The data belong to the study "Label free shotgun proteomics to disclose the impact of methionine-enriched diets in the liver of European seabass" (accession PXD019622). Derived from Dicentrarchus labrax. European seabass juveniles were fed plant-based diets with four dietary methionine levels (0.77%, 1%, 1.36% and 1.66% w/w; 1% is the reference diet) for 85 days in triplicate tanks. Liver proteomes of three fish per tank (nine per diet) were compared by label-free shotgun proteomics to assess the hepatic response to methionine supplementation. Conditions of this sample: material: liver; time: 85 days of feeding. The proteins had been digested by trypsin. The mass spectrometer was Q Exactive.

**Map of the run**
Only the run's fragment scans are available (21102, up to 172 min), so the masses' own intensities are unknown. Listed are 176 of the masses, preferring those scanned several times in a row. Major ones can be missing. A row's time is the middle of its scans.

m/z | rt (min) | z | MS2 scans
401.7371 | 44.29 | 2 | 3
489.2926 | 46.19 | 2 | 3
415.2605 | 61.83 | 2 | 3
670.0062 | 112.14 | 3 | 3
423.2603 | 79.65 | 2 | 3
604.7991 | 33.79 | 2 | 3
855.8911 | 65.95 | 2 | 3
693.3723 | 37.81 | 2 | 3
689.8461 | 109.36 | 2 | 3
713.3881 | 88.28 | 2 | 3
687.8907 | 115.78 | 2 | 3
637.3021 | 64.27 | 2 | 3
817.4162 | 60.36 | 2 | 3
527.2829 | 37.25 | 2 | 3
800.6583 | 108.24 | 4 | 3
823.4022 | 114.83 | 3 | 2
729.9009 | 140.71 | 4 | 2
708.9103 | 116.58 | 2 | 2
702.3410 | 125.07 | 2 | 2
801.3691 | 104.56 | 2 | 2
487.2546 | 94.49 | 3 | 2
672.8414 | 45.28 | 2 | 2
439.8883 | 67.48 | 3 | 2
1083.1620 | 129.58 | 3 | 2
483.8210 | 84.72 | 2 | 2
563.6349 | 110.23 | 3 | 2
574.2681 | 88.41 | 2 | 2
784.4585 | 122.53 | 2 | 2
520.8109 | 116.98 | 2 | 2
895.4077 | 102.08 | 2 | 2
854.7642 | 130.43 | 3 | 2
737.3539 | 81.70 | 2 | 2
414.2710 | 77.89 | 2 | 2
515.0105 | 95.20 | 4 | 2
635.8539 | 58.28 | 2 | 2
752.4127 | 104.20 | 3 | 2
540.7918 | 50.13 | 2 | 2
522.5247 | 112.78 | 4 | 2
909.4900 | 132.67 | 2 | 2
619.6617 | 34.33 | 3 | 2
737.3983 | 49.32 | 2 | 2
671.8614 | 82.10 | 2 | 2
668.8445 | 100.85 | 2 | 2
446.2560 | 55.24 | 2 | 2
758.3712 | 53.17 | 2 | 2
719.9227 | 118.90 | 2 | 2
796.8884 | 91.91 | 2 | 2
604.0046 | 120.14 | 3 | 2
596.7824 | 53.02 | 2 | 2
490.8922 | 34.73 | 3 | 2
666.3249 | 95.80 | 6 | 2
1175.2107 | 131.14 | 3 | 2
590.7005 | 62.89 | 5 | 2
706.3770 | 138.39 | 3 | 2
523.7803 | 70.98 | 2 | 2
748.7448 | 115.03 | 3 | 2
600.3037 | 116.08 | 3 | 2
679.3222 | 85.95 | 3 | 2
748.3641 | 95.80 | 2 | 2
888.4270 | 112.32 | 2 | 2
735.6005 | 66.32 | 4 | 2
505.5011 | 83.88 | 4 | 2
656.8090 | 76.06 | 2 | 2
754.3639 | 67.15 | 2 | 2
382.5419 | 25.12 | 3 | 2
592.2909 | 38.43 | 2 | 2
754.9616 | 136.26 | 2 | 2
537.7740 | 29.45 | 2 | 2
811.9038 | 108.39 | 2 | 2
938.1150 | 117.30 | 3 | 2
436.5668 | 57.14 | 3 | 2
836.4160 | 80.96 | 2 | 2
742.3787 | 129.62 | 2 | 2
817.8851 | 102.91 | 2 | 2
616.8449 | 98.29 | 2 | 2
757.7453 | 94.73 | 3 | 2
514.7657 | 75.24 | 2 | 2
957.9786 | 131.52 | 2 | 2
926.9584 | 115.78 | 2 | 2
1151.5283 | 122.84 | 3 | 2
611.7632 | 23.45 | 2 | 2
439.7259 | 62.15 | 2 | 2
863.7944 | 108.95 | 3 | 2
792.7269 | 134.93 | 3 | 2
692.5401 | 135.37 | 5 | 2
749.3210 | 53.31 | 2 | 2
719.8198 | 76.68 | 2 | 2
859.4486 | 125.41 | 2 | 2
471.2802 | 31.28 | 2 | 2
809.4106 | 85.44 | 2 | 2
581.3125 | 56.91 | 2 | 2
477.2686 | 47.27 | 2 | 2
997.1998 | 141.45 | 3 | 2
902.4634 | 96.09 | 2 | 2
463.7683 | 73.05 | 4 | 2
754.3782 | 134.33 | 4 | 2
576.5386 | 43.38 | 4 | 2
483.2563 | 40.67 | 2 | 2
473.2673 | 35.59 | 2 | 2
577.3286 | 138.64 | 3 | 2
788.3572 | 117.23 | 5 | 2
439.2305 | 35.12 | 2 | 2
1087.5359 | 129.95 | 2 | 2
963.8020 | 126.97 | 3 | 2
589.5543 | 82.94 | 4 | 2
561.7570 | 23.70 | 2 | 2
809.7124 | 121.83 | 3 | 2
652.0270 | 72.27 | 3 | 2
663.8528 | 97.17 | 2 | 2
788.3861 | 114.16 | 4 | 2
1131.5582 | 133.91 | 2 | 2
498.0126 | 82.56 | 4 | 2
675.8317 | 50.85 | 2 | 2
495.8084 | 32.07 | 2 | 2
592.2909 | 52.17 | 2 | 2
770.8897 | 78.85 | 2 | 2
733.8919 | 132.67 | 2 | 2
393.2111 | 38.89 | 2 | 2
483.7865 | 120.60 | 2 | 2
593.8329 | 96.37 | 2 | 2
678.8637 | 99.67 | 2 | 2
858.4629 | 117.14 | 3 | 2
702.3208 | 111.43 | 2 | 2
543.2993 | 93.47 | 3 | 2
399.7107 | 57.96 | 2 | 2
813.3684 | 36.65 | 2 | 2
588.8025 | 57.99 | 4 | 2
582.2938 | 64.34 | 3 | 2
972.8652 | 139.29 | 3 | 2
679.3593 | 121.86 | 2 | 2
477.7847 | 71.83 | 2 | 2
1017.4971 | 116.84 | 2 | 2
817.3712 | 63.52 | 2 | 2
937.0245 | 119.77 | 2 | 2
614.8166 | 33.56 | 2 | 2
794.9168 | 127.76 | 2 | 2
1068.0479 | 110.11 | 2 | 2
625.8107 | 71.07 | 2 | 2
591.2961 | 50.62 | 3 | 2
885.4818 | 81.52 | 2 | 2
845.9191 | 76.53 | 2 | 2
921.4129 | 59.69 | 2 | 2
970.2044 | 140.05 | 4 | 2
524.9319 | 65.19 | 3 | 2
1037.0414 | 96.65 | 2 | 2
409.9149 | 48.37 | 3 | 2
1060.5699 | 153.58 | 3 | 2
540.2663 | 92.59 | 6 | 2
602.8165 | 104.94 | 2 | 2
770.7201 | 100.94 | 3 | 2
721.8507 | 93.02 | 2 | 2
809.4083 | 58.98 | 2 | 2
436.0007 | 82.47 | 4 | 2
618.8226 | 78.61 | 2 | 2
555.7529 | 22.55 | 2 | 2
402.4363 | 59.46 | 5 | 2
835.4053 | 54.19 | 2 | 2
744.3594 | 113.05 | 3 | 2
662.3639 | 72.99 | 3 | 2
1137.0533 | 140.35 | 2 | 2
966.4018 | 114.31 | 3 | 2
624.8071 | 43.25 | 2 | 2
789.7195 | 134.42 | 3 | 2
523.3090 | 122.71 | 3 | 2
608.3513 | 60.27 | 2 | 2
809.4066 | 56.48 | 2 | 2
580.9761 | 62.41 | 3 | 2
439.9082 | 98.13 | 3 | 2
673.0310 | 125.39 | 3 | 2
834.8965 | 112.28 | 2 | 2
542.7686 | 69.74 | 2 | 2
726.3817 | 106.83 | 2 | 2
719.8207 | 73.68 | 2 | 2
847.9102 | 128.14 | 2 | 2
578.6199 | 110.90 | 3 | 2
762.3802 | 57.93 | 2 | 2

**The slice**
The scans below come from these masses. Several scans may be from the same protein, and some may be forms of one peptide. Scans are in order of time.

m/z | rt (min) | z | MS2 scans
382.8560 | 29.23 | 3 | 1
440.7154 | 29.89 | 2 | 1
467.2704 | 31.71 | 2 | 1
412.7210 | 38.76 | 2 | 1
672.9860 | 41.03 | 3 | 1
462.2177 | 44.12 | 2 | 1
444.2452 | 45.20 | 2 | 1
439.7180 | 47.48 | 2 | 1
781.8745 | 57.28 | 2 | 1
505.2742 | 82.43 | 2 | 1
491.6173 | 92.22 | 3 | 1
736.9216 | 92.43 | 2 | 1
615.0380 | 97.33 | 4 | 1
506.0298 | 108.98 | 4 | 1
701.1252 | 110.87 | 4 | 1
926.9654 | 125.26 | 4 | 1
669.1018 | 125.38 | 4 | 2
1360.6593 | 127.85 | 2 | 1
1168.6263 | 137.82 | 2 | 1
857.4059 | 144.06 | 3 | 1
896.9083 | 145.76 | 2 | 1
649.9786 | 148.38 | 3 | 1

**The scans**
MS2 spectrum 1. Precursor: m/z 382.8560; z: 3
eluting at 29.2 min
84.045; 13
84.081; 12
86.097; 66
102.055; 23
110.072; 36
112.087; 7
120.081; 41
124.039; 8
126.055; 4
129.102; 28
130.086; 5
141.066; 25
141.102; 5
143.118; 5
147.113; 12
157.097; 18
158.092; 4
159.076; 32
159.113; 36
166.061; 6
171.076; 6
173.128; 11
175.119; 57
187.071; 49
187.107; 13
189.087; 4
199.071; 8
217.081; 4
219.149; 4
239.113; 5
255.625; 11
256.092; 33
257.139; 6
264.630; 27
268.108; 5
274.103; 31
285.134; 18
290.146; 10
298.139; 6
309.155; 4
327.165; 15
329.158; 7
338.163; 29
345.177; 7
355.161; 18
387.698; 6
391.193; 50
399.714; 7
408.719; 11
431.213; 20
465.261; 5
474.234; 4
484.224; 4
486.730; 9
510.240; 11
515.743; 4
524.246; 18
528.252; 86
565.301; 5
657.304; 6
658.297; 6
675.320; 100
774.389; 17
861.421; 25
Likeliest peptide: VGESVFHTDR, probability 99%
From: NADH dehydrogenase [ubiquinone] 1 alpha subcomplex subunit 13 (ndufa13, A0A8P4K6F6)
Fragment assignments: immonium E-H2O = 84.045 | immonium E = 102.055 | immonium H = 110.072 | immonium R-NH3 = 112.087 | immonium F = 120.081 | a2+ = 129.102 | b2+ = 157.097 | y1-NH3+ = 158.092 | GE-CO internal = 159.076 | SV-CO internal = 159.113 | y1+ = 175.119 | GE internal = 187.071 | SV internal = 187.107 | ES-CO internal = 189.087 | ES-H2O internal = 199.071 | ES internal = 217.081 | HT internal = 239.113 | y4-H2O++ = 255.625 | GES-H2O internal = 256.092 | FH-CO internal = 257.139 | y4++ = 264.630 | GES internal = 274.103 | FH internal = 285.134 | y2+ = 290.146 | y5-H2O++ = 329.158 | y5++ = 338.163 | b4-H2O+ = 355.161 | y6++ = 387.698 | y3+ = 391.193 | y7++ = 431.213 | y4-H2O+ = 510.240 | y9++ = 524.246 | y4+ = 528.252 | y5-H2O+ = 657.304 | y5-NH3+ = 658.297 | y5+ = 675.320 | y6+ = 774.389 | y7+ = 861.421

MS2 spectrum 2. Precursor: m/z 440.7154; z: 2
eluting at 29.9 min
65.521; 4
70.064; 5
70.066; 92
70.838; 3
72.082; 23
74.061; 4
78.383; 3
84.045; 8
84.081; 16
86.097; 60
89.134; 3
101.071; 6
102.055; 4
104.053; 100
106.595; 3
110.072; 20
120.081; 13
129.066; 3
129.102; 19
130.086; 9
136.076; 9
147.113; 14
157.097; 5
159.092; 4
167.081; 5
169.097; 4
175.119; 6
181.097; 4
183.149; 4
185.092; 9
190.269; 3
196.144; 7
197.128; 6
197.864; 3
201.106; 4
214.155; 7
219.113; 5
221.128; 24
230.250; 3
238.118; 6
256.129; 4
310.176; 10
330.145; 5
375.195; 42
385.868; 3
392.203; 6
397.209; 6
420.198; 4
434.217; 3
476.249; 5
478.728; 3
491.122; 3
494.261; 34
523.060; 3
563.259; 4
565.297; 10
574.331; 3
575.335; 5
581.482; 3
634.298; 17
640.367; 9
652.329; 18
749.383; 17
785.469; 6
Likeliest peptide: MPSAPSYK, probability 99%
From: Transketolase (A0A8C4HAT5)
Fragment assignments: immonium P = 70.066 | immonium K-NH3 = 84.081 | immonium M = 104.053 | y1-H2O+ = 129.102 | y1-NH3+ = 130.086 | immonium Y = 136.076 | y1+ = 147.113 | PS-CO internal = 157.097 | PS-H2O internal = 167.081 | AP internal = 169.097 | PS internal = 185.092 | a2+ = 201.106 | PSA-H2O internal = 238.118 | PSA internal = 256.129 | y2+ = 310.176 | y7++ = 375.195 | y3+ = 397.209 | y4-H2O+ = 476.249 | y4+ = 494.261 | y5+ = 565.297 | y6+ = 652.329 | y7+ = 749.383

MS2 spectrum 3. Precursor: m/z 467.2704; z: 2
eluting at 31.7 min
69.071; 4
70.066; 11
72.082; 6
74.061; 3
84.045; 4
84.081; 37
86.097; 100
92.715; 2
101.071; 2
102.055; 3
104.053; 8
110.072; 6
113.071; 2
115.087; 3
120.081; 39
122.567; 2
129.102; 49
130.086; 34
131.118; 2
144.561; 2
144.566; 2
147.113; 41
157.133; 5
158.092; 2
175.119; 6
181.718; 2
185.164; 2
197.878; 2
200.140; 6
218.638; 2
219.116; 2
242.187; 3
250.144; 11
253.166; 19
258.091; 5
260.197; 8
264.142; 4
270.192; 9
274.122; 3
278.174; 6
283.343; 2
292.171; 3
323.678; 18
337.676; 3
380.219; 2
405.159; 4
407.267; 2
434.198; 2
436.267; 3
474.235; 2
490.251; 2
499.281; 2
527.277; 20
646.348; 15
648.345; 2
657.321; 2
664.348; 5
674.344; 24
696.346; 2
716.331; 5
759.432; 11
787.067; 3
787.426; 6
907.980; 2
Likeliest peptide: LRPC(cam)FIK, probability 85%; something else, probability 15%
From: Acetyl-CoA acetyltransferase 2 (A0A8C4HHW6)
Fragment assignments: immonium P = 70.066 | immonium K-NH3 = 84.081 | immonium L/I = 86.097 | immonium F = 120.081 | y1-H2O+ = 129.102 | y1-NH3+ = 130.086 | y1+ = 147.113 | y2-H2O+ = 242.187 | b2-NH3+ = 253.166 | PC(cam) internal = 258.091 | y2+ = 260.197 | b4++ = 264.142 | b2+ = 270.192 | b5++ = 337.676 | PC(cam)F internal = 405.159 | y3+ = 407.267 | a4+ = 499.281 | b4+ = 527.277 | a5+ = 646.348 | b5-NH3+ = 657.321 | y5+ = 664.348 | b5+ = 674.344 | a6+ = 759.432 | b6+ = 787.426

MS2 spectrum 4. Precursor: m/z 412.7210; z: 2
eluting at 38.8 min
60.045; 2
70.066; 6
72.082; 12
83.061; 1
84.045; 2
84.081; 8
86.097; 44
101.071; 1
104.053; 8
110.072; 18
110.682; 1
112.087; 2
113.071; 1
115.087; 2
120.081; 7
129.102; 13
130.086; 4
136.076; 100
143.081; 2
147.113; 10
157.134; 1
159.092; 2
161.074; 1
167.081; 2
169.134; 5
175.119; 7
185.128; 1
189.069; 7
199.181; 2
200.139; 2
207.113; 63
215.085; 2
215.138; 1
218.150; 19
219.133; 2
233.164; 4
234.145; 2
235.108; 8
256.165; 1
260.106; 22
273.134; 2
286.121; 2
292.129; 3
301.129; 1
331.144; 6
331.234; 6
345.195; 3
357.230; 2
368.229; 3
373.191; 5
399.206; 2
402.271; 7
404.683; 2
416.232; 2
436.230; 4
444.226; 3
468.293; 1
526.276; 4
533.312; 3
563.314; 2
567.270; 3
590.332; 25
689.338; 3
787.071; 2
Likeliest peptide: AYGMALAK, probability 99%
From: Transketolase (A0A8C4HAT5)
Fragment assignments: immonium K-NH3 = 84.081 | immonium L/I = 86.097 | immonium M = 104.053 | y1-H2O+ = 129.102 | y1-NH3+ = 130.086 | immonium Y = 136.076 | y1+ = 147.113 | AL-CO internal = 157.134 | GM-CO internal = 161.074 | AL internal = 185.128 | GM internal = 189.069 | y2-H2O+ = 200.139 | a2+ = 207.113 | y2+ = 218.150 | b2+ = 235.108 | ALA internal = 256.165 | GMA internal = 260.106 | b3+ = 292.129 | y3+ = 331.234 | GMAL internal = 373.191 | y4+ = 402.271 | y5+ = 533.312 | y6+ = 590.332

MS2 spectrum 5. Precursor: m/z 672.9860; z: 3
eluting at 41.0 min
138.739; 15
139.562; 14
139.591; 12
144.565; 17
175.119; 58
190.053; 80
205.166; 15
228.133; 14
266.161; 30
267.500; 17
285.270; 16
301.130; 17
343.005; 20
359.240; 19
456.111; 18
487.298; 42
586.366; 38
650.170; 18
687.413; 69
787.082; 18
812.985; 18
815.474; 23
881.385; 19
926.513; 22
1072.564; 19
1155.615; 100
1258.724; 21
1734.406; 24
Likeliest peptide: (ac)-M(ox)EDYHKPDQQTVQALR, probability 99%
From: Transketolase (A0A8C4HAT5)
Fragment assignments: y1+ = 175.119 | b1+ = 190.053 | VQ internal = 228.133 | HK internal = 266.161 | YH internal = 301.130 | y3+ = 359.240 | y4+ = 487.298 | y5+ = 586.366 | y6+ = 687.413 | y7+ = 815.474 | y8-NH3+ = 926.513 | y10+ = 1155.615

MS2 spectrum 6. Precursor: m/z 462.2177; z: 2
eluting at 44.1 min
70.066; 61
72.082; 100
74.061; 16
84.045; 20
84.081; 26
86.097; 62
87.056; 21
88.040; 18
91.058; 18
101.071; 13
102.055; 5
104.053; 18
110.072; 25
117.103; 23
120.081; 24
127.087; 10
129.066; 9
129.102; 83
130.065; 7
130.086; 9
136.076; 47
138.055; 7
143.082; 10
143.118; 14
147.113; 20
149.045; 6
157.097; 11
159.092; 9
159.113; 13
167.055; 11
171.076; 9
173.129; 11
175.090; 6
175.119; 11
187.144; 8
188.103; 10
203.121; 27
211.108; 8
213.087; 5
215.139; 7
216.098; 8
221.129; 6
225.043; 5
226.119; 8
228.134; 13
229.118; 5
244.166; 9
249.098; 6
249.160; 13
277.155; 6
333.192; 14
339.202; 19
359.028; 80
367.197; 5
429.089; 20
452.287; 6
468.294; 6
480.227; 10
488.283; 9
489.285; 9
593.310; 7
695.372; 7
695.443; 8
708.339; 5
Likeliest peptide: NTDLM(ox)WK, probability 99%
From: Dihydropteridine reductase (A0A8C4FEM5)
Fragment assignments: immonium T = 74.061 | immonium K-NH3 = 84.081 | immonium L/I = 86.097 | a1+ = 87.056 | immonium D = 88.040 | immonium M = 104.053 | y1-H2O+ = 129.102 | y1-NH3+ = 130.086 | y1+ = 147.113 | immonium W = 159.092 | a2+ = 188.103 | b2+ = 216.098 | y2+ = 333.192 | y3+ = 480.227 | y4+ = 593.310 | y5+ = 708.339

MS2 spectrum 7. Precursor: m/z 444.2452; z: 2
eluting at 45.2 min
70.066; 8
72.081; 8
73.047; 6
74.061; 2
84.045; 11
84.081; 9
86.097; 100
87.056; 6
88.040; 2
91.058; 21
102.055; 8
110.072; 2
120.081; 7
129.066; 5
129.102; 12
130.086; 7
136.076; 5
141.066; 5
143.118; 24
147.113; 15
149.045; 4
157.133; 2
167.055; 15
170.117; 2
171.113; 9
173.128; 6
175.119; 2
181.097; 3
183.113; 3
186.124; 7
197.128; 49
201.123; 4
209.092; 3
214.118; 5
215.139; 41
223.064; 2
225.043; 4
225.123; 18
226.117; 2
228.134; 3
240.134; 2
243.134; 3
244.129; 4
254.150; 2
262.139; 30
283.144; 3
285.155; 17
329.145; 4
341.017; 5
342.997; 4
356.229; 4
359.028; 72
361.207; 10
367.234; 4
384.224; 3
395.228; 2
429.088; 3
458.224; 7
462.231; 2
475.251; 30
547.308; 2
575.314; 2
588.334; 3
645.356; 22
Likeliest peptide: ELGLNVDK, probability 99%
From: Acetyl-CoA acetyltransferase 2 (A0A8C4HHW6)
Fragment assignments: immonium V = 72.081 | immonium E-H2O = 84.045 | immonium K-NH3 = 84.081 | immonium L/I = 86.097 | immonium N = 87.056 | immonium D = 88.040 | a1+ = 102.055 | y1-H2O+ = 129.102 | y1-NH3+ = 130.086 | LG-CO internal = 143.118 | y1+ = 147.113 | LG internal = 171.113 | NV-CO internal = 186.124 | NV internal = 214.118 | a2+ = 215.139 | b2-H2O+ = 225.123 | LN internal = 228.134 | b2+ = 243.134 | y2-H2O+ = 244.129 | y2+ = 262.139 | GLN internal = 285.155 | NVD internal = 329.145 | y3+ = 361.207 | GLNV internal = 384.224 | b4-H2O+ = 395.228 | y4-NH3+ = 458.224 | y4+ = 475.251 | y5+ = 588.334 | y6+ = 645.356

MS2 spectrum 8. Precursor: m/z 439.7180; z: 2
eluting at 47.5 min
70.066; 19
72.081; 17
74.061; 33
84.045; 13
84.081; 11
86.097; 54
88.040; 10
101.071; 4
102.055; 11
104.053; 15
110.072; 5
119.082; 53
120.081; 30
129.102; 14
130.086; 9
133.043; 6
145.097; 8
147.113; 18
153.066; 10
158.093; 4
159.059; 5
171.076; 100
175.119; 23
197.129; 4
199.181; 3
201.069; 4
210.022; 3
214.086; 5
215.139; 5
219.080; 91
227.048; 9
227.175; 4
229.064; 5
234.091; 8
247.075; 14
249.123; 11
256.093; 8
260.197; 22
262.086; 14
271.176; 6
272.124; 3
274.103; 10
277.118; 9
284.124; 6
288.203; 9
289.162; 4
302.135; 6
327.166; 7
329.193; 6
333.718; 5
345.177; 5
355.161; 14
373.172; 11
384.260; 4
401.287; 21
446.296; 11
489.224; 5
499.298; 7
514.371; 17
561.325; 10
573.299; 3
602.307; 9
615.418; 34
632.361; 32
Likeliest peptide: DMADSVIK, probability 99%
From: Transketolase (A0A8C4HAT5)
Fragment assignments: immonium V = 72.081 | immonium K-NH3 = 84.081 | immonium L/I = 86.097 | a1+ = 88.040 | immonium M = 104.053 | y1-H2O+ = 129.102 | y1-NH3+ = 130.086 | y1+ = 147.113 | y4-NH3++ = 215.139 | a2+ = 219.080 | b2-H2O+ = 229.064 | b2+ = 247.075 | ADS-H2O internal = 256.093 | y2+ = 260.197 | ADS internal = 274.103 | DSV-H2O internal = 284.124 | DSV internal = 302.135 | ADSV internal = 373.172 | y4+ = 446.296 | y5+ = 561.325 | y6+ = 632.361

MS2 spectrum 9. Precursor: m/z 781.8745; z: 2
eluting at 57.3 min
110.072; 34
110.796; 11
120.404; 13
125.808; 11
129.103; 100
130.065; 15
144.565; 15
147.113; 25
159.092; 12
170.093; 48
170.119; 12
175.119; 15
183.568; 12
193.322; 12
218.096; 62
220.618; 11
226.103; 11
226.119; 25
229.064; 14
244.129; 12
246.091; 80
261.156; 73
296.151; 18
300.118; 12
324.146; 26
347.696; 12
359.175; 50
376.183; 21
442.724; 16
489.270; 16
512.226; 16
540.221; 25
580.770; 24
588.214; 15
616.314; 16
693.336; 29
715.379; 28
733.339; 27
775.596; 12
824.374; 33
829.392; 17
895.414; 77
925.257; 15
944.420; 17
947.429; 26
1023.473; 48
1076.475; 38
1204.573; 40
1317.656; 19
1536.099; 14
Likeliest peptide: NMIKEVDEDLDNK, probability 99%
From: EF-hand domain-containing protein (efhd2, A0A8P4KKH4)
Fragment assignments: y1-H2O+ = 129.103 | y1+ = 147.113 | a2+ = 218.096 | b2-NH3+ = 229.064 | y2-NH3+ = 244.129 | b2+ = 246.091 | y2+ = 261.156 | b3+ = 359.175 | y3+ = 376.183 | y4+ = 489.270 | b5+ = 616.314 | b6+ = 715.379 | y6+ = 733.339 | y8+ = 947.429 | y9+ = 1076.475 | y10+ = 1204.573 | y11+ = 1317.656

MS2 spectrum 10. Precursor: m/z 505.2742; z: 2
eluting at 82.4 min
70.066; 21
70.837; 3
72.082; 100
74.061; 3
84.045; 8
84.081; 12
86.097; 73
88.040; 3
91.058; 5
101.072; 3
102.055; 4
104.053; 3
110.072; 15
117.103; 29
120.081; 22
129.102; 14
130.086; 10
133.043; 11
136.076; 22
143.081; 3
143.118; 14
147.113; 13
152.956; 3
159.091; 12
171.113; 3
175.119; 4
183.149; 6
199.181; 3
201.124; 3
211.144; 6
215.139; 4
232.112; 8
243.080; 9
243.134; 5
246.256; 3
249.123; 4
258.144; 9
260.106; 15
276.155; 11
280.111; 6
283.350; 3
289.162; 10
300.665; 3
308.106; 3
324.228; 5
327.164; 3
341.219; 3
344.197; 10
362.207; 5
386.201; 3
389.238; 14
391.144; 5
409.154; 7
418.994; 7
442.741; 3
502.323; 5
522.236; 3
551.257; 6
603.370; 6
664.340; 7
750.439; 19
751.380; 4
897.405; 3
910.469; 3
Likeliest peptide: VC(cam)FTLLEK, probability 99%
From: YKT6 v-SNARE homolog (ykt6, A0A8P4KM99)
Fragment assignments: immonium V = 72.082 | immonium T = 74.061 | immonium E-H2O = 84.045 | immonium K-NH3 = 84.081 | immonium L/I = 86.097 | immonium E = 102.055 | immonium F = 120.081 | y1-H2O+ = 129.102 | y1-NH3+ = 130.086 | immonium C(cam) = 133.043 | y1+ = 147.113 | TL internal = 215.139 | a2+ = 232.112 | LE internal = 243.134 | FT internal = 249.123 | y2-H2O+ = 258.144 | b2+ = 260.106 | y2+ = 276.155 | C(cam)F-CO internal = 280.111 | C(cam)F internal = 308.106 | FTL-H2O internal = 344.197 | FTL internal = 362.207 | y3+ = 389.238 | C(cam)FT-H2O internal = 391.144 | C(cam)FT internal = 409.154 | y4+ = 502.323 | C(cam)FTL internal = 522.236 | y5+ = 603.370 | y6+ = 750.439 | y7+ = 910.469

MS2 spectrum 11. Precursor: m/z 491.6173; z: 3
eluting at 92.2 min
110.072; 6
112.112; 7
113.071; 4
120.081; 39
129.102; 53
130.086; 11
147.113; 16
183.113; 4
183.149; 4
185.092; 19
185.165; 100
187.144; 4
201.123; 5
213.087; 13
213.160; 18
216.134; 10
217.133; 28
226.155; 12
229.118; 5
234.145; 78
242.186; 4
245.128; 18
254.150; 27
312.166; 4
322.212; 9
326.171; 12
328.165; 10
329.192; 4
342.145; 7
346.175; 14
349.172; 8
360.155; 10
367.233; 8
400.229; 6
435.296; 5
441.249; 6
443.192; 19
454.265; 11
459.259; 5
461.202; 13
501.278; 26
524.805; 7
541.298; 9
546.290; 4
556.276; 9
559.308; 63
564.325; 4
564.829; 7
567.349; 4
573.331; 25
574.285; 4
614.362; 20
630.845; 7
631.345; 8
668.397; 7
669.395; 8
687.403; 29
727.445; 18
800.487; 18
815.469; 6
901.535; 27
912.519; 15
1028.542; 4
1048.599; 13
Likeliest peptide: VIDPFTIKPLDSK, probability 99%
From: Transketolase (A0A8C4HAT5)
Fragment assignments: immonium F = 120.081 | y1-H2O+ = 129.102 | y1-NH3+ = 130.086 | y1+ = 147.113 | DP-CO internal = 185.092 | a2+ = 185.165 | ID-CO internal = 201.123 | DP internal = 213.087 | b2+ = 213.160 | y2-H2O+ = 216.134 | PF-CO internal = 217.133 | KP internal = 226.155 | ID internal = 229.118 | y2+ = 234.145 | IK internal = 242.186 | PF internal = 245.128 | IDP internal = 326.171 | PFT-H2O internal = 328.165 | PFT internal = 346.175 | y3+ = 349.172 | DPF internal = 360.155 | KPLD internal = 454.265 | PFTI internal = 459.259 | DPFT internal = 461.202 | y9++ = 524.805 | y5-H2O+ = 541.298 | y5+ = 559.308 | y10-H2O++ = 564.325 | y10++ = 573.331 | y11++ = 630.845 | y11++ M+1 = 631.345 | y6-H2O+ = 669.395 | y6+ = 687.403 | y7+ = 800.487 | y8+ = 901.535 | y9+ = 1048.599

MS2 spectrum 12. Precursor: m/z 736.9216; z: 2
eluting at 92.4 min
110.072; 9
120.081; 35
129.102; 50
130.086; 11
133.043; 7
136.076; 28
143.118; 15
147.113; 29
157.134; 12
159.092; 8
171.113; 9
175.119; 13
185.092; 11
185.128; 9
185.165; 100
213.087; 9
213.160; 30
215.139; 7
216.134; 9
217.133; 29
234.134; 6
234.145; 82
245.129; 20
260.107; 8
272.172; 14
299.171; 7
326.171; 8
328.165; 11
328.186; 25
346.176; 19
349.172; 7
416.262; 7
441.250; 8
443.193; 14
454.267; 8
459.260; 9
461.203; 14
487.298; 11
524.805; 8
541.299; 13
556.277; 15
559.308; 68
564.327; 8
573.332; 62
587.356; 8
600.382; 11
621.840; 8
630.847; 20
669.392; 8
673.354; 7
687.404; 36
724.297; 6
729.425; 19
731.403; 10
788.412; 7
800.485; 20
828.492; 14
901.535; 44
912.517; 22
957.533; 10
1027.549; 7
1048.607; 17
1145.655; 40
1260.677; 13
Same neutral mass as scan 11, in a different charge state and at about the same time. The peaks in common include that scan's y5+, y6+, y7+, y8+, y9+, y9++, y10++ and y11++.
Likeliest peptide: VIDPFTIKPLDSK, probability 99%
From: Transketolase (A0A8C4HAT5)
Fragment assignments: immonium F = 120.081 | y1-H2O+ = 129.102 | y1-NH3+ = 130.086 | y1+ = 147.113 | DP-CO internal = 185.092 | a2+ = 185.165 | DP internal = 213.087 | b2+ = 213.160 | TI internal = 215.139 | y2-H2O+ = 216.134 | PF-CO internal = 217.133 | y2+ = 234.145 | PF internal = 245.129 | IDP internal = 326.171 | PFT-H2O internal = 328.165 | b3+ = 328.186 | PFT internal = 346.176 | y3+ = 349.172 | KPLD internal = 454.267 | PFTI internal = 459.260 | DPFT internal = 461.203 | y9++ = 524.805 | y5-H2O+ = 541.299 | y5+ = 559.308 | y10-H2O++ = 564.327 | y10++ = 573.332 | PFTIK internal = 587.356 | y11-H2O++ = 621.840 | y11++ = 630.847 | y6-H2O+ = 669.392 | b6+ = 673.354 | y6+ = 687.404 | y7+ = 800.485 | y8+ = 901.535 | y9+ = 1048.607 | y10+ = 1145.655 | y11+ = 1260.677

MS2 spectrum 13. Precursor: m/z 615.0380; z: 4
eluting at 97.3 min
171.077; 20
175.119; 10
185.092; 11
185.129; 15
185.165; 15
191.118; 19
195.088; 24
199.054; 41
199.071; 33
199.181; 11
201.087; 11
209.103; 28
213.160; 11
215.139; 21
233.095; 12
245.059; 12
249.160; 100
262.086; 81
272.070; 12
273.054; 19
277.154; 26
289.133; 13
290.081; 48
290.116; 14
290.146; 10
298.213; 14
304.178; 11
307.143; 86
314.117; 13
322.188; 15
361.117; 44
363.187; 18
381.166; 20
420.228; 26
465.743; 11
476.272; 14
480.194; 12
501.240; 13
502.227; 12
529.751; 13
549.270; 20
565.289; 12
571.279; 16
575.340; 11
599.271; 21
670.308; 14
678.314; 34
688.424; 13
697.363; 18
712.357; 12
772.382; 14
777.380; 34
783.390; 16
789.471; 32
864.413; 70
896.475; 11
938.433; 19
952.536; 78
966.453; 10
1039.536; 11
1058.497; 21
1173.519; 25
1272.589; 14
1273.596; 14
Likeliest peptide: C(cam)EAFGWHAIIVDGHSVEELC(cam)K, probability 99%
From: Transketolase (A0A8C4HAT5)
Fragment assignments: a2+ = 262.086 | b2-H2O+ = 272.070 | y2-H2O+ = 289.133 | b2+ = 290.081 | y2-NH3+ = 290.116 | AII internal = 298.213 | y2+ = 307.143 | HAI internal = 322.188 | b3+ = 361.117 | GWH internal = 381.166 | y3+ = 420.228 | b8++ = 480.194 | y8++ = 501.240 | y9++ = 529.751 | y4+ = 549.270 | y5+ = 678.314 | y6+ = 777.380 | y7+ = 864.413 | y9+ = 1058.497 | y10+ = 1173.519 | y11+ = 1272.589 | y11+ M+1 = 1273.596

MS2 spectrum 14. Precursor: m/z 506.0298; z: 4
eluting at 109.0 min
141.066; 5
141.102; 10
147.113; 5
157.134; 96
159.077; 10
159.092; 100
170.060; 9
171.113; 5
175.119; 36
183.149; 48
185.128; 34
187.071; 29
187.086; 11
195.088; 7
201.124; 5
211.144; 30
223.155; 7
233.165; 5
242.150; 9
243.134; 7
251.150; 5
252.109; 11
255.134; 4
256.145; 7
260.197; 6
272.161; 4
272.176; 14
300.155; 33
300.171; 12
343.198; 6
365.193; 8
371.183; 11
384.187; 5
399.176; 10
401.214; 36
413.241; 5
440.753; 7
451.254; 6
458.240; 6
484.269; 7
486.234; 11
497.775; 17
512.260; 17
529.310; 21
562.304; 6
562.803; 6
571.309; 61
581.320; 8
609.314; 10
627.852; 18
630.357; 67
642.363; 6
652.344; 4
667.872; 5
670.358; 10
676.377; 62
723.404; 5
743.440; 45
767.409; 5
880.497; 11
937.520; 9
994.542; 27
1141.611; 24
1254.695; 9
Likeliest peptide: ALGELWPLFGGHLTKPER, probability 99%
From: ATP-binding cassette sub-family D member 3 (abcd3a, A0A8C4HLA8)
Fragment assignments: a2+ = 157.134 | GE-CO internal = 159.077 | immonium W = 159.092 | LG internal = 171.113 | y1+ = 175.119 | PL-CO internal = 183.149 | b2+ = 185.128 | GE internal = 187.071 | GH internal = 195.088 | PL internal = 211.144 | HL-CO internal = 223.155 | b3+ = 242.150 | EL internal = 243.134 | HL internal = 251.150 | GGH internal = 252.109 | LW-CO internal = 272.176 | LGE internal = 300.155 | LW internal = 300.171 | GGHL internal = 365.193 | y3-NH3+ = 384.187 | FGGH internal = 399.176 | y3+ = 401.214 | LGEL internal = 413.241 | y7++ = 440.753 | y12+++ = 451.254 | GELW internal = 486.234 | y9++ = 497.775 | y4+ = 529.310 | y10-H2O++ = 562.304 | y10-H2O++ M+1 = 562.803 | y10++ = 571.309 | PLFGGH internal = 609.314 | y11++ = 627.852 | y5+ = 630.357 | a6+ = 642.363 | b6-H2O+ = 652.344 | b6+ = 670.358 | y12++ = 676.377 | y6+ = 743.440 | b7+ = 767.409 | b8+ = 880.497 | y8+ = 937.520 | y9+ = 994.542 | b11+ = 1141.611 | y11+ = 1254.695

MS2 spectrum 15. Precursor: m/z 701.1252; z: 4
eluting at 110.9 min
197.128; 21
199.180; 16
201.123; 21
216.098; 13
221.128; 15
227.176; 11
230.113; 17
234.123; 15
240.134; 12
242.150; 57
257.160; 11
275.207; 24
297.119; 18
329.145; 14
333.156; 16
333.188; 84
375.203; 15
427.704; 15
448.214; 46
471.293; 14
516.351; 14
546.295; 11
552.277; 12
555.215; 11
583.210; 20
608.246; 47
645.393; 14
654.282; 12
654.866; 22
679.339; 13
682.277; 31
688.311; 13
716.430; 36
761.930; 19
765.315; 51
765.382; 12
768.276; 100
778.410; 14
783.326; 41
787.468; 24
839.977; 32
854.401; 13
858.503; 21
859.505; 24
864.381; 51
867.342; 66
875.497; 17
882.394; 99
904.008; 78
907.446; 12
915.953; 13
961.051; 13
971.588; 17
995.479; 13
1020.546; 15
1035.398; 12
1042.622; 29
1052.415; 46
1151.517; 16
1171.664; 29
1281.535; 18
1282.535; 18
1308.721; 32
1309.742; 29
Likeliest peptide: TNDDHVTVIGAGVTLHEALAAAEQLKK, probability 99%
From: Transketolase (A0A8C4HAT5)
Fragment assignments: VT internal = 201.123 | b2+ = 216.098 | QL internal = 242.150 | y2+ = 275.207 | AEQ internal = 329.145 | y4+ = 516.351 | a5+ = 555.215 | b5+ = 583.210 | y5+ = 645.393 | a6+ = 654.282 | y12++ = 654.866 | b6+ = 682.277 | y6+ = 716.430 | y14++ = 761.930 | b7-H2O+ = 765.315 | b7+ = 783.326 | y7+ = 787.468 | y16++ = 839.977 | a8+ = 854.401 | y8+ = 858.503 | b8-H2O+ = 864.381 | y17++ = 875.497 | b8+ = 882.394 | y18++ = 904.008 | b18-NH3++ = 907.446 | b18++ = 915.953 | y9+ = 971.588 | b9+ = 995.479 | y10+ = 1042.622 | y11+ = 1171.664 | y12+ = 1308.721

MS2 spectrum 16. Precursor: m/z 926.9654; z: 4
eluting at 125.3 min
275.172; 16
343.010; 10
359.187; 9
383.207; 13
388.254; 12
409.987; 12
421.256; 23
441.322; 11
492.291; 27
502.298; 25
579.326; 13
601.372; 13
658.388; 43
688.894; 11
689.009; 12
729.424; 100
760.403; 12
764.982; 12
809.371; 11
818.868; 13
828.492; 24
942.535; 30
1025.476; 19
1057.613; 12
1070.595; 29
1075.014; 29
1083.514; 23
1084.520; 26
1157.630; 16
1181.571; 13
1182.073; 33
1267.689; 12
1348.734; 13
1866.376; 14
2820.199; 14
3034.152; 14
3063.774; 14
Likeliest peptide: LGIHASSFN(deam)GWVLGEHGDTSVPVWSGANVAGVNLQK, probability 90%
From: L-lactate dehydrogenase (ldhba, A0A8C4EDN5)
Fragment assignments: y2+ = 275.172 | PVW internal = 383.207 | y3+ = 388.254 | b4+ = 421.256 | b5+ = 492.291 | y4+ = 502.298 | b6+ = 579.326 | y5+ = 601.372 | y6+ = 658.388 | y7+ = 729.424 | y8+ = 828.492 | y9+ = 942.535 | b20-NH3++ = 1025.476 | y11+ = 1070.595 | b21++ = 1083.514 | y12+ = 1157.630 | b23++ = 1181.571 | b23++ M+1 = 1182.073

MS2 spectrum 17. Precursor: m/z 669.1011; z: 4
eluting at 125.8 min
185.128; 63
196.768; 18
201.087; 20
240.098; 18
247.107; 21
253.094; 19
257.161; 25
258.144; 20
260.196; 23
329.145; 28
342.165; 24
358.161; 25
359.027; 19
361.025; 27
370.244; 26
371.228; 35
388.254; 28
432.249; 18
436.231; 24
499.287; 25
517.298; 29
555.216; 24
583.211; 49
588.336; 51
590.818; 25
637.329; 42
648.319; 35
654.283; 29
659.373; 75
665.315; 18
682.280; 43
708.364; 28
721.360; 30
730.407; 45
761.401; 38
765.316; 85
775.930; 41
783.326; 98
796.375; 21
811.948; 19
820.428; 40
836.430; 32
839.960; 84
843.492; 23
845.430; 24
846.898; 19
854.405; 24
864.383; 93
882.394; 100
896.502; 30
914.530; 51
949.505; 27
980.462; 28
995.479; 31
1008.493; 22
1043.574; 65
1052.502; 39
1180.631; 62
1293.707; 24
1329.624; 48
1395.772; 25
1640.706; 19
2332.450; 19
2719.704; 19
Against scan 15, the neutral mass is about 128.10 Da lighter. Recurring here: scan 15's b5+, b6+, b7+, b8+ and b9+. Shifted by that mass: that scan's y4+ to 388.254 (y3+ here), y5+ to 517.298 (y4+ here), y6+ to 588.336 (y5+ here), y7+ to 659.373 (y6+ here), y8+ to 730.407 (y7+ here).
Likeliest peptide: TNDDHVTVIGAGVTLHEALAAAEQLK, probability 99%
From: Transketolase (A0A8C4HAT5)
Fragment assignments: AL internal = 185.128 | EA internal = 201.087 | DH internal = 253.094 | GVT internal = 258.144 | y2+ = 260.196 | AEQ internal = 329.145 | y3-H2O+ = 370.244 | y3-NH3+ = 371.228 | y3+ = 388.254 | y4-H2O+ = 499.287 | y4+ = 517.298 | a5+ = 555.216 | b5+ = 583.211 | y5+ = 588.336 | y11++ = 590.818 | a6+ = 654.283 | y6+ = 659.373 | b6+ = 682.280 | y7+ = 730.407 | b7-H2O+ = 765.316 | y15++ = 775.930 | b7+ = 783.326 | y17++ = 839.960 | y8+ = 843.492 | a8+ = 854.405 | b8-H2O+ = 864.383 | b8+ = 882.394 | y18++ = 896.502 | y9+ = 914.530 | b9+ = 995.479 | y10+ = 1043.574 | b10+ = 1052.502 | y11+ = 1180.631 | y12+ = 1293.707

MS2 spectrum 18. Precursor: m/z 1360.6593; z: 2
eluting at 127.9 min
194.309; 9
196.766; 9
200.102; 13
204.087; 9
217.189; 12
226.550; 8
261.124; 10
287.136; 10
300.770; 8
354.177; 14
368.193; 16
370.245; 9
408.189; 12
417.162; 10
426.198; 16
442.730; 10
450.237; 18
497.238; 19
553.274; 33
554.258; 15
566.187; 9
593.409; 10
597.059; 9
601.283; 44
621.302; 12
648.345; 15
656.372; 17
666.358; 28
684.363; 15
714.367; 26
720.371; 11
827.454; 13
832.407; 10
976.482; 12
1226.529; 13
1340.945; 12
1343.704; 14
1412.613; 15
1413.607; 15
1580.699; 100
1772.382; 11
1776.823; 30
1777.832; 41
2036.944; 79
Likeliest peptide: QASVGAGIPYPVPAWSC(cam)QMVC(cam)GSGLK, probability 90%
From: Acetyl-CoA acetyltransferase 2 (A0A8C4HHW6)
Fragment assignments: b2+ = 200.102 | PY internal = 261.124 | b3+ = 287.136 | b4-H2O+ = 368.193 | b5-NH3+ = 426.198 | b6-NH3+ = 497.238 | b7-H2O+ = 553.274 | b7-NH3+ = 554.258 | y6+ = 621.302 | a8+ = 656.372 | b8-H2O+ = 666.358 | b8+ = 684.363 | y7+ = 720.371 | y11+ = 1226.529 | y12+ = 1412.613 | y12+ M+1 = 1413.607 | y14+ = 1580.699 | y16+ = 1776.823 | y16+ M+1 = 1777.832 | y18+ = 2036.944

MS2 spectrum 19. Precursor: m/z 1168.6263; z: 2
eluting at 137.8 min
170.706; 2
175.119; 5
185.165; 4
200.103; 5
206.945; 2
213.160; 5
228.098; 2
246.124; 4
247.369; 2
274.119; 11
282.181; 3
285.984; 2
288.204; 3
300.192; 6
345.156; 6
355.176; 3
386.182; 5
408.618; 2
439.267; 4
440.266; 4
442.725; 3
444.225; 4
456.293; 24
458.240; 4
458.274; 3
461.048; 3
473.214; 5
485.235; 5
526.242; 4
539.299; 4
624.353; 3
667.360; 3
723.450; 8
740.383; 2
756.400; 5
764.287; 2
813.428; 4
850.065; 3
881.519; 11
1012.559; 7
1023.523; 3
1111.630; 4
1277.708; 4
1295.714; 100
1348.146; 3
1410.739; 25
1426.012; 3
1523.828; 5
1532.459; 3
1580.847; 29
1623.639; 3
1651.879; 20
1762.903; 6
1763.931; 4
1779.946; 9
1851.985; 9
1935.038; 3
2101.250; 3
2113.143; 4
Likeliest peptide: IVSWAQAGLDPSVMGTGPIPAIR, probability 99%
From: Acetyl-CoA acetyltransferase 2 (A0A8C4HHW6)
Fragment assignments: y1+ = 175.119 | a2+ = 185.165 | AQ internal = 200.103 | b2+ = 213.160 | SW-CO internal = 246.124 | SW internal = 274.119 | b3-H2O+ = 282.181 | y2+ = 288.204 | b3+ = 300.192 | SWA internal = 345.156 | WAQ internal = 386.182 | y4-NH3+ = 439.267 | VSWA internal = 444.225 | y4+ = 456.293 | SWAQ internal = 473.214 | b5-H2O+ = 539.299 | b6-H2O+ = 667.360 | y7+ = 723.450 | b7+ = 756.400 | b8+ = 813.428 | y9+ = 881.519 | y10+ = 1012.559 | b10-H2O+ = 1023.523 | y11+ = 1111.630 | y13-H2O+ = 1277.708 | y13+ = 1295.714 | y14+ = 1410.739 | y15+ = 1523.828 | y16+ = 1580.847 | y17+ = 1651.879 | y18-NH3+ = 1762.903 | y18+ = 1779.946

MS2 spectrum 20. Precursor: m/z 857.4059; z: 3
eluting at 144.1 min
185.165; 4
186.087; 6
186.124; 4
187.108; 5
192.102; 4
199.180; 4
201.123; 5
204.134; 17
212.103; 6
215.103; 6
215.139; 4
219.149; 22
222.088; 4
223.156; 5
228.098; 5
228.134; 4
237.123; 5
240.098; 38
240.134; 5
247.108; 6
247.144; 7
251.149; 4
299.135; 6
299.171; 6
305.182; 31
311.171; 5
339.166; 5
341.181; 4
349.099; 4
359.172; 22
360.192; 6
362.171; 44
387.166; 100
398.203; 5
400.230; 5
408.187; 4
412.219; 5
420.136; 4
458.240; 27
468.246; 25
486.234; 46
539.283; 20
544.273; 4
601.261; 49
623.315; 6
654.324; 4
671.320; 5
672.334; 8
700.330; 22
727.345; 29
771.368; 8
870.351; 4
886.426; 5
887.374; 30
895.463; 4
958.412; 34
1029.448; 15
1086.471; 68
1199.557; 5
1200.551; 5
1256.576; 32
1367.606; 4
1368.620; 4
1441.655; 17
Likeliest peptide: (pyro)-QQFVDVATGSLGQGLGAAC(cam)GMAYTGK, probability 99%
From: Transketolase (A0A8C4HAT5)
Fragment assignments: GQ internal = 186.087 | y2-H2O+ = 186.124 | y2-NH3+ = 187.108 | SL internal = 201.123 | y2+ = 204.134 | a2+ = 212.103 | VD internal = 215.103 | FV-CO internal = 219.149 | b2-H2O+ = 222.088 | GLG internal = 228.134 | b2+ = 240.098 | FV internal = 247.144 | LGQ internal = 299.171 | y3+ = 305.182 | C(cam)GM internal = 349.099 | a3+ = 359.172 | FVD internal = 362.171 | b3+ = 387.166 | AC(cam)GM internal = 420.136 | a4+ = 458.240 | y4+ = 468.246 | b4+ = 486.234 | y5+ = 539.283 | b5+ = 601.261 | a6+ = 672.334 | b6+ = 700.330 | y7+ = 727.345 | b7+ = 771.368 | y8-NH3+ = 870.351 | y8+ = 887.374 | y9+ = 958.412 | y10+ = 1029.448 | y11+ = 1086.471 | y12+ = 1199.557 | y12+ M+1 = 1200.551 | y13+ = 1256.576 | y14-NH3+ = 1367.606 | y14-NH3+ M+1 = 1368.620 | y15+ = 1441.655

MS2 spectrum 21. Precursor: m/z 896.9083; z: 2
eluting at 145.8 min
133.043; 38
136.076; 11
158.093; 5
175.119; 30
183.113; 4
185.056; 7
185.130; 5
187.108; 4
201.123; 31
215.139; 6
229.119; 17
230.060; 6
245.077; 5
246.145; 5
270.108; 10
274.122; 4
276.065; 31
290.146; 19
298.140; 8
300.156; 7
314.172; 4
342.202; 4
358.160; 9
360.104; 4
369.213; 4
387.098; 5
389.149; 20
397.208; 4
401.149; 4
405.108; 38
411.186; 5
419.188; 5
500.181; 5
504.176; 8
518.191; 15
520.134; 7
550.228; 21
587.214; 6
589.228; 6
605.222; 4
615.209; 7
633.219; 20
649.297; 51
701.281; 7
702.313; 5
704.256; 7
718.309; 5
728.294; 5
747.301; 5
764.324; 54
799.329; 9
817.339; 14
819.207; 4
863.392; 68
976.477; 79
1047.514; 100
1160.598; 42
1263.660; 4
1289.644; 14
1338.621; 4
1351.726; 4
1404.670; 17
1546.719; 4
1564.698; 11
Likeliest peptide: DLC(cam)DELALVDVMEDR, probability 99%
From: L-lactate dehydrogenase (ldhba, A0A8C4EDN5)
Fragment assignments: immonium C(cam) = 133.043 | y1-NH3+ = 158.093 | y1+ = 175.119 | LA internal = 185.130 | a2+ = 201.123 | b2+ = 229.119 | DE internal = 245.077 | LC(cam) internal = 274.122 | C(cam)D internal = 276.065 | y2+ = 290.146 | ELA internal = 314.172 | DEL internal = 358.160 | C(cam)DE-H2O internal = 387.098 | b3+ = 389.149 | C(cam)DE internal = 405.108 | y3+ = 419.188 | b4+ = 504.176 | LC(cam)DE internal = 518.191 | y4+ = 550.228 | a5+ = 605.222 | b5-H2O+ = 615.209 | b5+ = 633.219 | y5+ = 649.297 | b6-H2O+ = 728.294 | y6-NH3+ = 747.301 | y6+ = 764.324 | b7-H2O+ = 799.329 | b7+ = 817.339 | y7+ = 863.392 | y8+ = 976.477 | y9+ = 1047.514 | y10+ = 1160.598 | y11+ = 1289.644 | y12+ = 1404.670 | y13+ = 1564.698

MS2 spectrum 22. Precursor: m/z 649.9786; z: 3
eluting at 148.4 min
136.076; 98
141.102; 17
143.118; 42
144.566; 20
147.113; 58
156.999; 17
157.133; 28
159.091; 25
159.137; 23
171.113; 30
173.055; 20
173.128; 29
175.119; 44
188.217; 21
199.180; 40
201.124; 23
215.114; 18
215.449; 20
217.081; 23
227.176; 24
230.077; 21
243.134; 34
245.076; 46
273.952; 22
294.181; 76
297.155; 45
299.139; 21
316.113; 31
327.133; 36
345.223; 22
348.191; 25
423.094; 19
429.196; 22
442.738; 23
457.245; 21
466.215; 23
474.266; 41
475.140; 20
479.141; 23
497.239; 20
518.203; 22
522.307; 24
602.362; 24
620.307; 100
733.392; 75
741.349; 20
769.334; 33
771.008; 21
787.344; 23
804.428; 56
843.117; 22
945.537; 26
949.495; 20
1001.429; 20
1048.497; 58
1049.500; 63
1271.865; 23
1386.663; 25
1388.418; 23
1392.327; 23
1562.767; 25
Likeliest peptide: GDGIESDIIDEAIYYFK, probability 99%
From: Actin-related protein 2/3 complex subunit 3 (A0A8C4ELB3)
Fragment assignments: immonium Y = 136.076 | y1+ = 147.113 | b2+ = 173.055 | b3+ = 230.077 | y2+ = 294.181 | DEA internal = 316.113 | AIY internal = 348.191 | IDEA internal = 429.196 | y3+ = 457.245 | y4+ = 620.307 | y5+ = 733.392 | b8-H2O+ = 769.334 | b8+ = 787.344 | y6+ = 804.428 | y8+ = 1048.497 | y8+ M+1 = 1049.500

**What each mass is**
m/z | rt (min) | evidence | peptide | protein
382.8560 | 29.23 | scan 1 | VGESVFHTDR | ndufa13
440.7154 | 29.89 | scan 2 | MPSAPSYK | Transketolase (A0A8C4HAT5)
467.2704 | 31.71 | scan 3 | LRPC(cam)FIK | Acetyl-CoA acetyltransferase 2 (A0A8C4HHW6)
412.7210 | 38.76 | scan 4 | AYGMALAK | Transketolase (A0A8C4HAT5)
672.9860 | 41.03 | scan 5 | (ac)-M(ox)EDYHKPDQQTVQALR | Transketolase (A0A8C4HAT5)
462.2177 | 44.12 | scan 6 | NTDLM(ox)WK | Dihydropteridine reductase (A0A8C4FEM5)
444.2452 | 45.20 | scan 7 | ELGLNVDK | Acetyl-CoA acetyltransferase 2 (A0A8C4HHW6)
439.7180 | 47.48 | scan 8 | DMADSVIK | Transketolase (A0A8C4HAT5)
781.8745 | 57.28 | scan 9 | NMIKEVDEDLDNK | efhd2
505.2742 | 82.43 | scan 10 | VC(cam)FTLLEK | ykt6
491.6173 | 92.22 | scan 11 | VIDPFTIKPLDSK | Transketolase (A0A8C4HAT5)
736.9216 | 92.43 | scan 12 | VIDPFTIKPLDSK | Transketolase (A0A8C4HAT5)
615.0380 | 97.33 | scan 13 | C(cam)EAFGWHAIIVDGHSVEELC(cam)K | Transketolase (A0A8C4HAT5)
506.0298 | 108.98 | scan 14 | ALGELWPLFGGHLTKPER | abcd3a
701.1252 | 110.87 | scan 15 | TNDDHVTVIGAGVTLHEALAAAEQLKK | Transketolase (A0A8C4HAT5)
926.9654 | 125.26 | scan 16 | LGIHASSFN(deam)GWVLGEHGDTSVPVWSGANVAGVNLQK | ldhba
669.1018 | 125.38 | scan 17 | TNDDHVTVIGAGVTLHEALAAAEQLK | Transketolase (A0A8C4HAT5)
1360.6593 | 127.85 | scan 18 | QASVGAGIPYPVPAWSC(cam)QMVC(cam)GSGLK | Acetyl-CoA acetyltransferase 2 (A0A8C4HHW6)
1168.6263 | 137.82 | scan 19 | IVSWAQAGLDPSVMGTGPIPAIR | Acetyl-CoA acetyltransferase 2 (A0A8C4HHW6)
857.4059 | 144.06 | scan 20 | (pyro)-QQFVDVATGSLGQGLGAAC(cam)GMAYTGK | Transketolase (A0A8C4HAT5)
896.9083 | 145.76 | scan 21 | DLC(cam)DELALVDVMEDR | ldhba
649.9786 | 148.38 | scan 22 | GDGIESDIIDEAIYYFK | Actin-related protein 2/3 complex subunit 3 (A0A8C4ELB3)

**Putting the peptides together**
- Scans 2, 4, 5, 8, 11, 12, 13, 15, 17 and 20: 9 peptides of Transketolase (A0A8C4HAT5). These scans cover residues 14-29, 128-153, 219-239, 278-285, 317-324, 334-341, 512-538 and 545-557 of its 639 residues.
- Scans 3, 7, 18 and 19: 4 peptides of Acetyl-CoA acetyltransferase 2 (A0A8C4HHW6). These scans cover residues 72-97, 234-240, 280-302 and 334-341 of its 397 residues.
- Scans 16 and 21: 2 peptides of L-lactate dehydrogenase (ldhba, A0A8C4EDN5). These scans cover residues 93-107 and 228-263 of its 383 residues.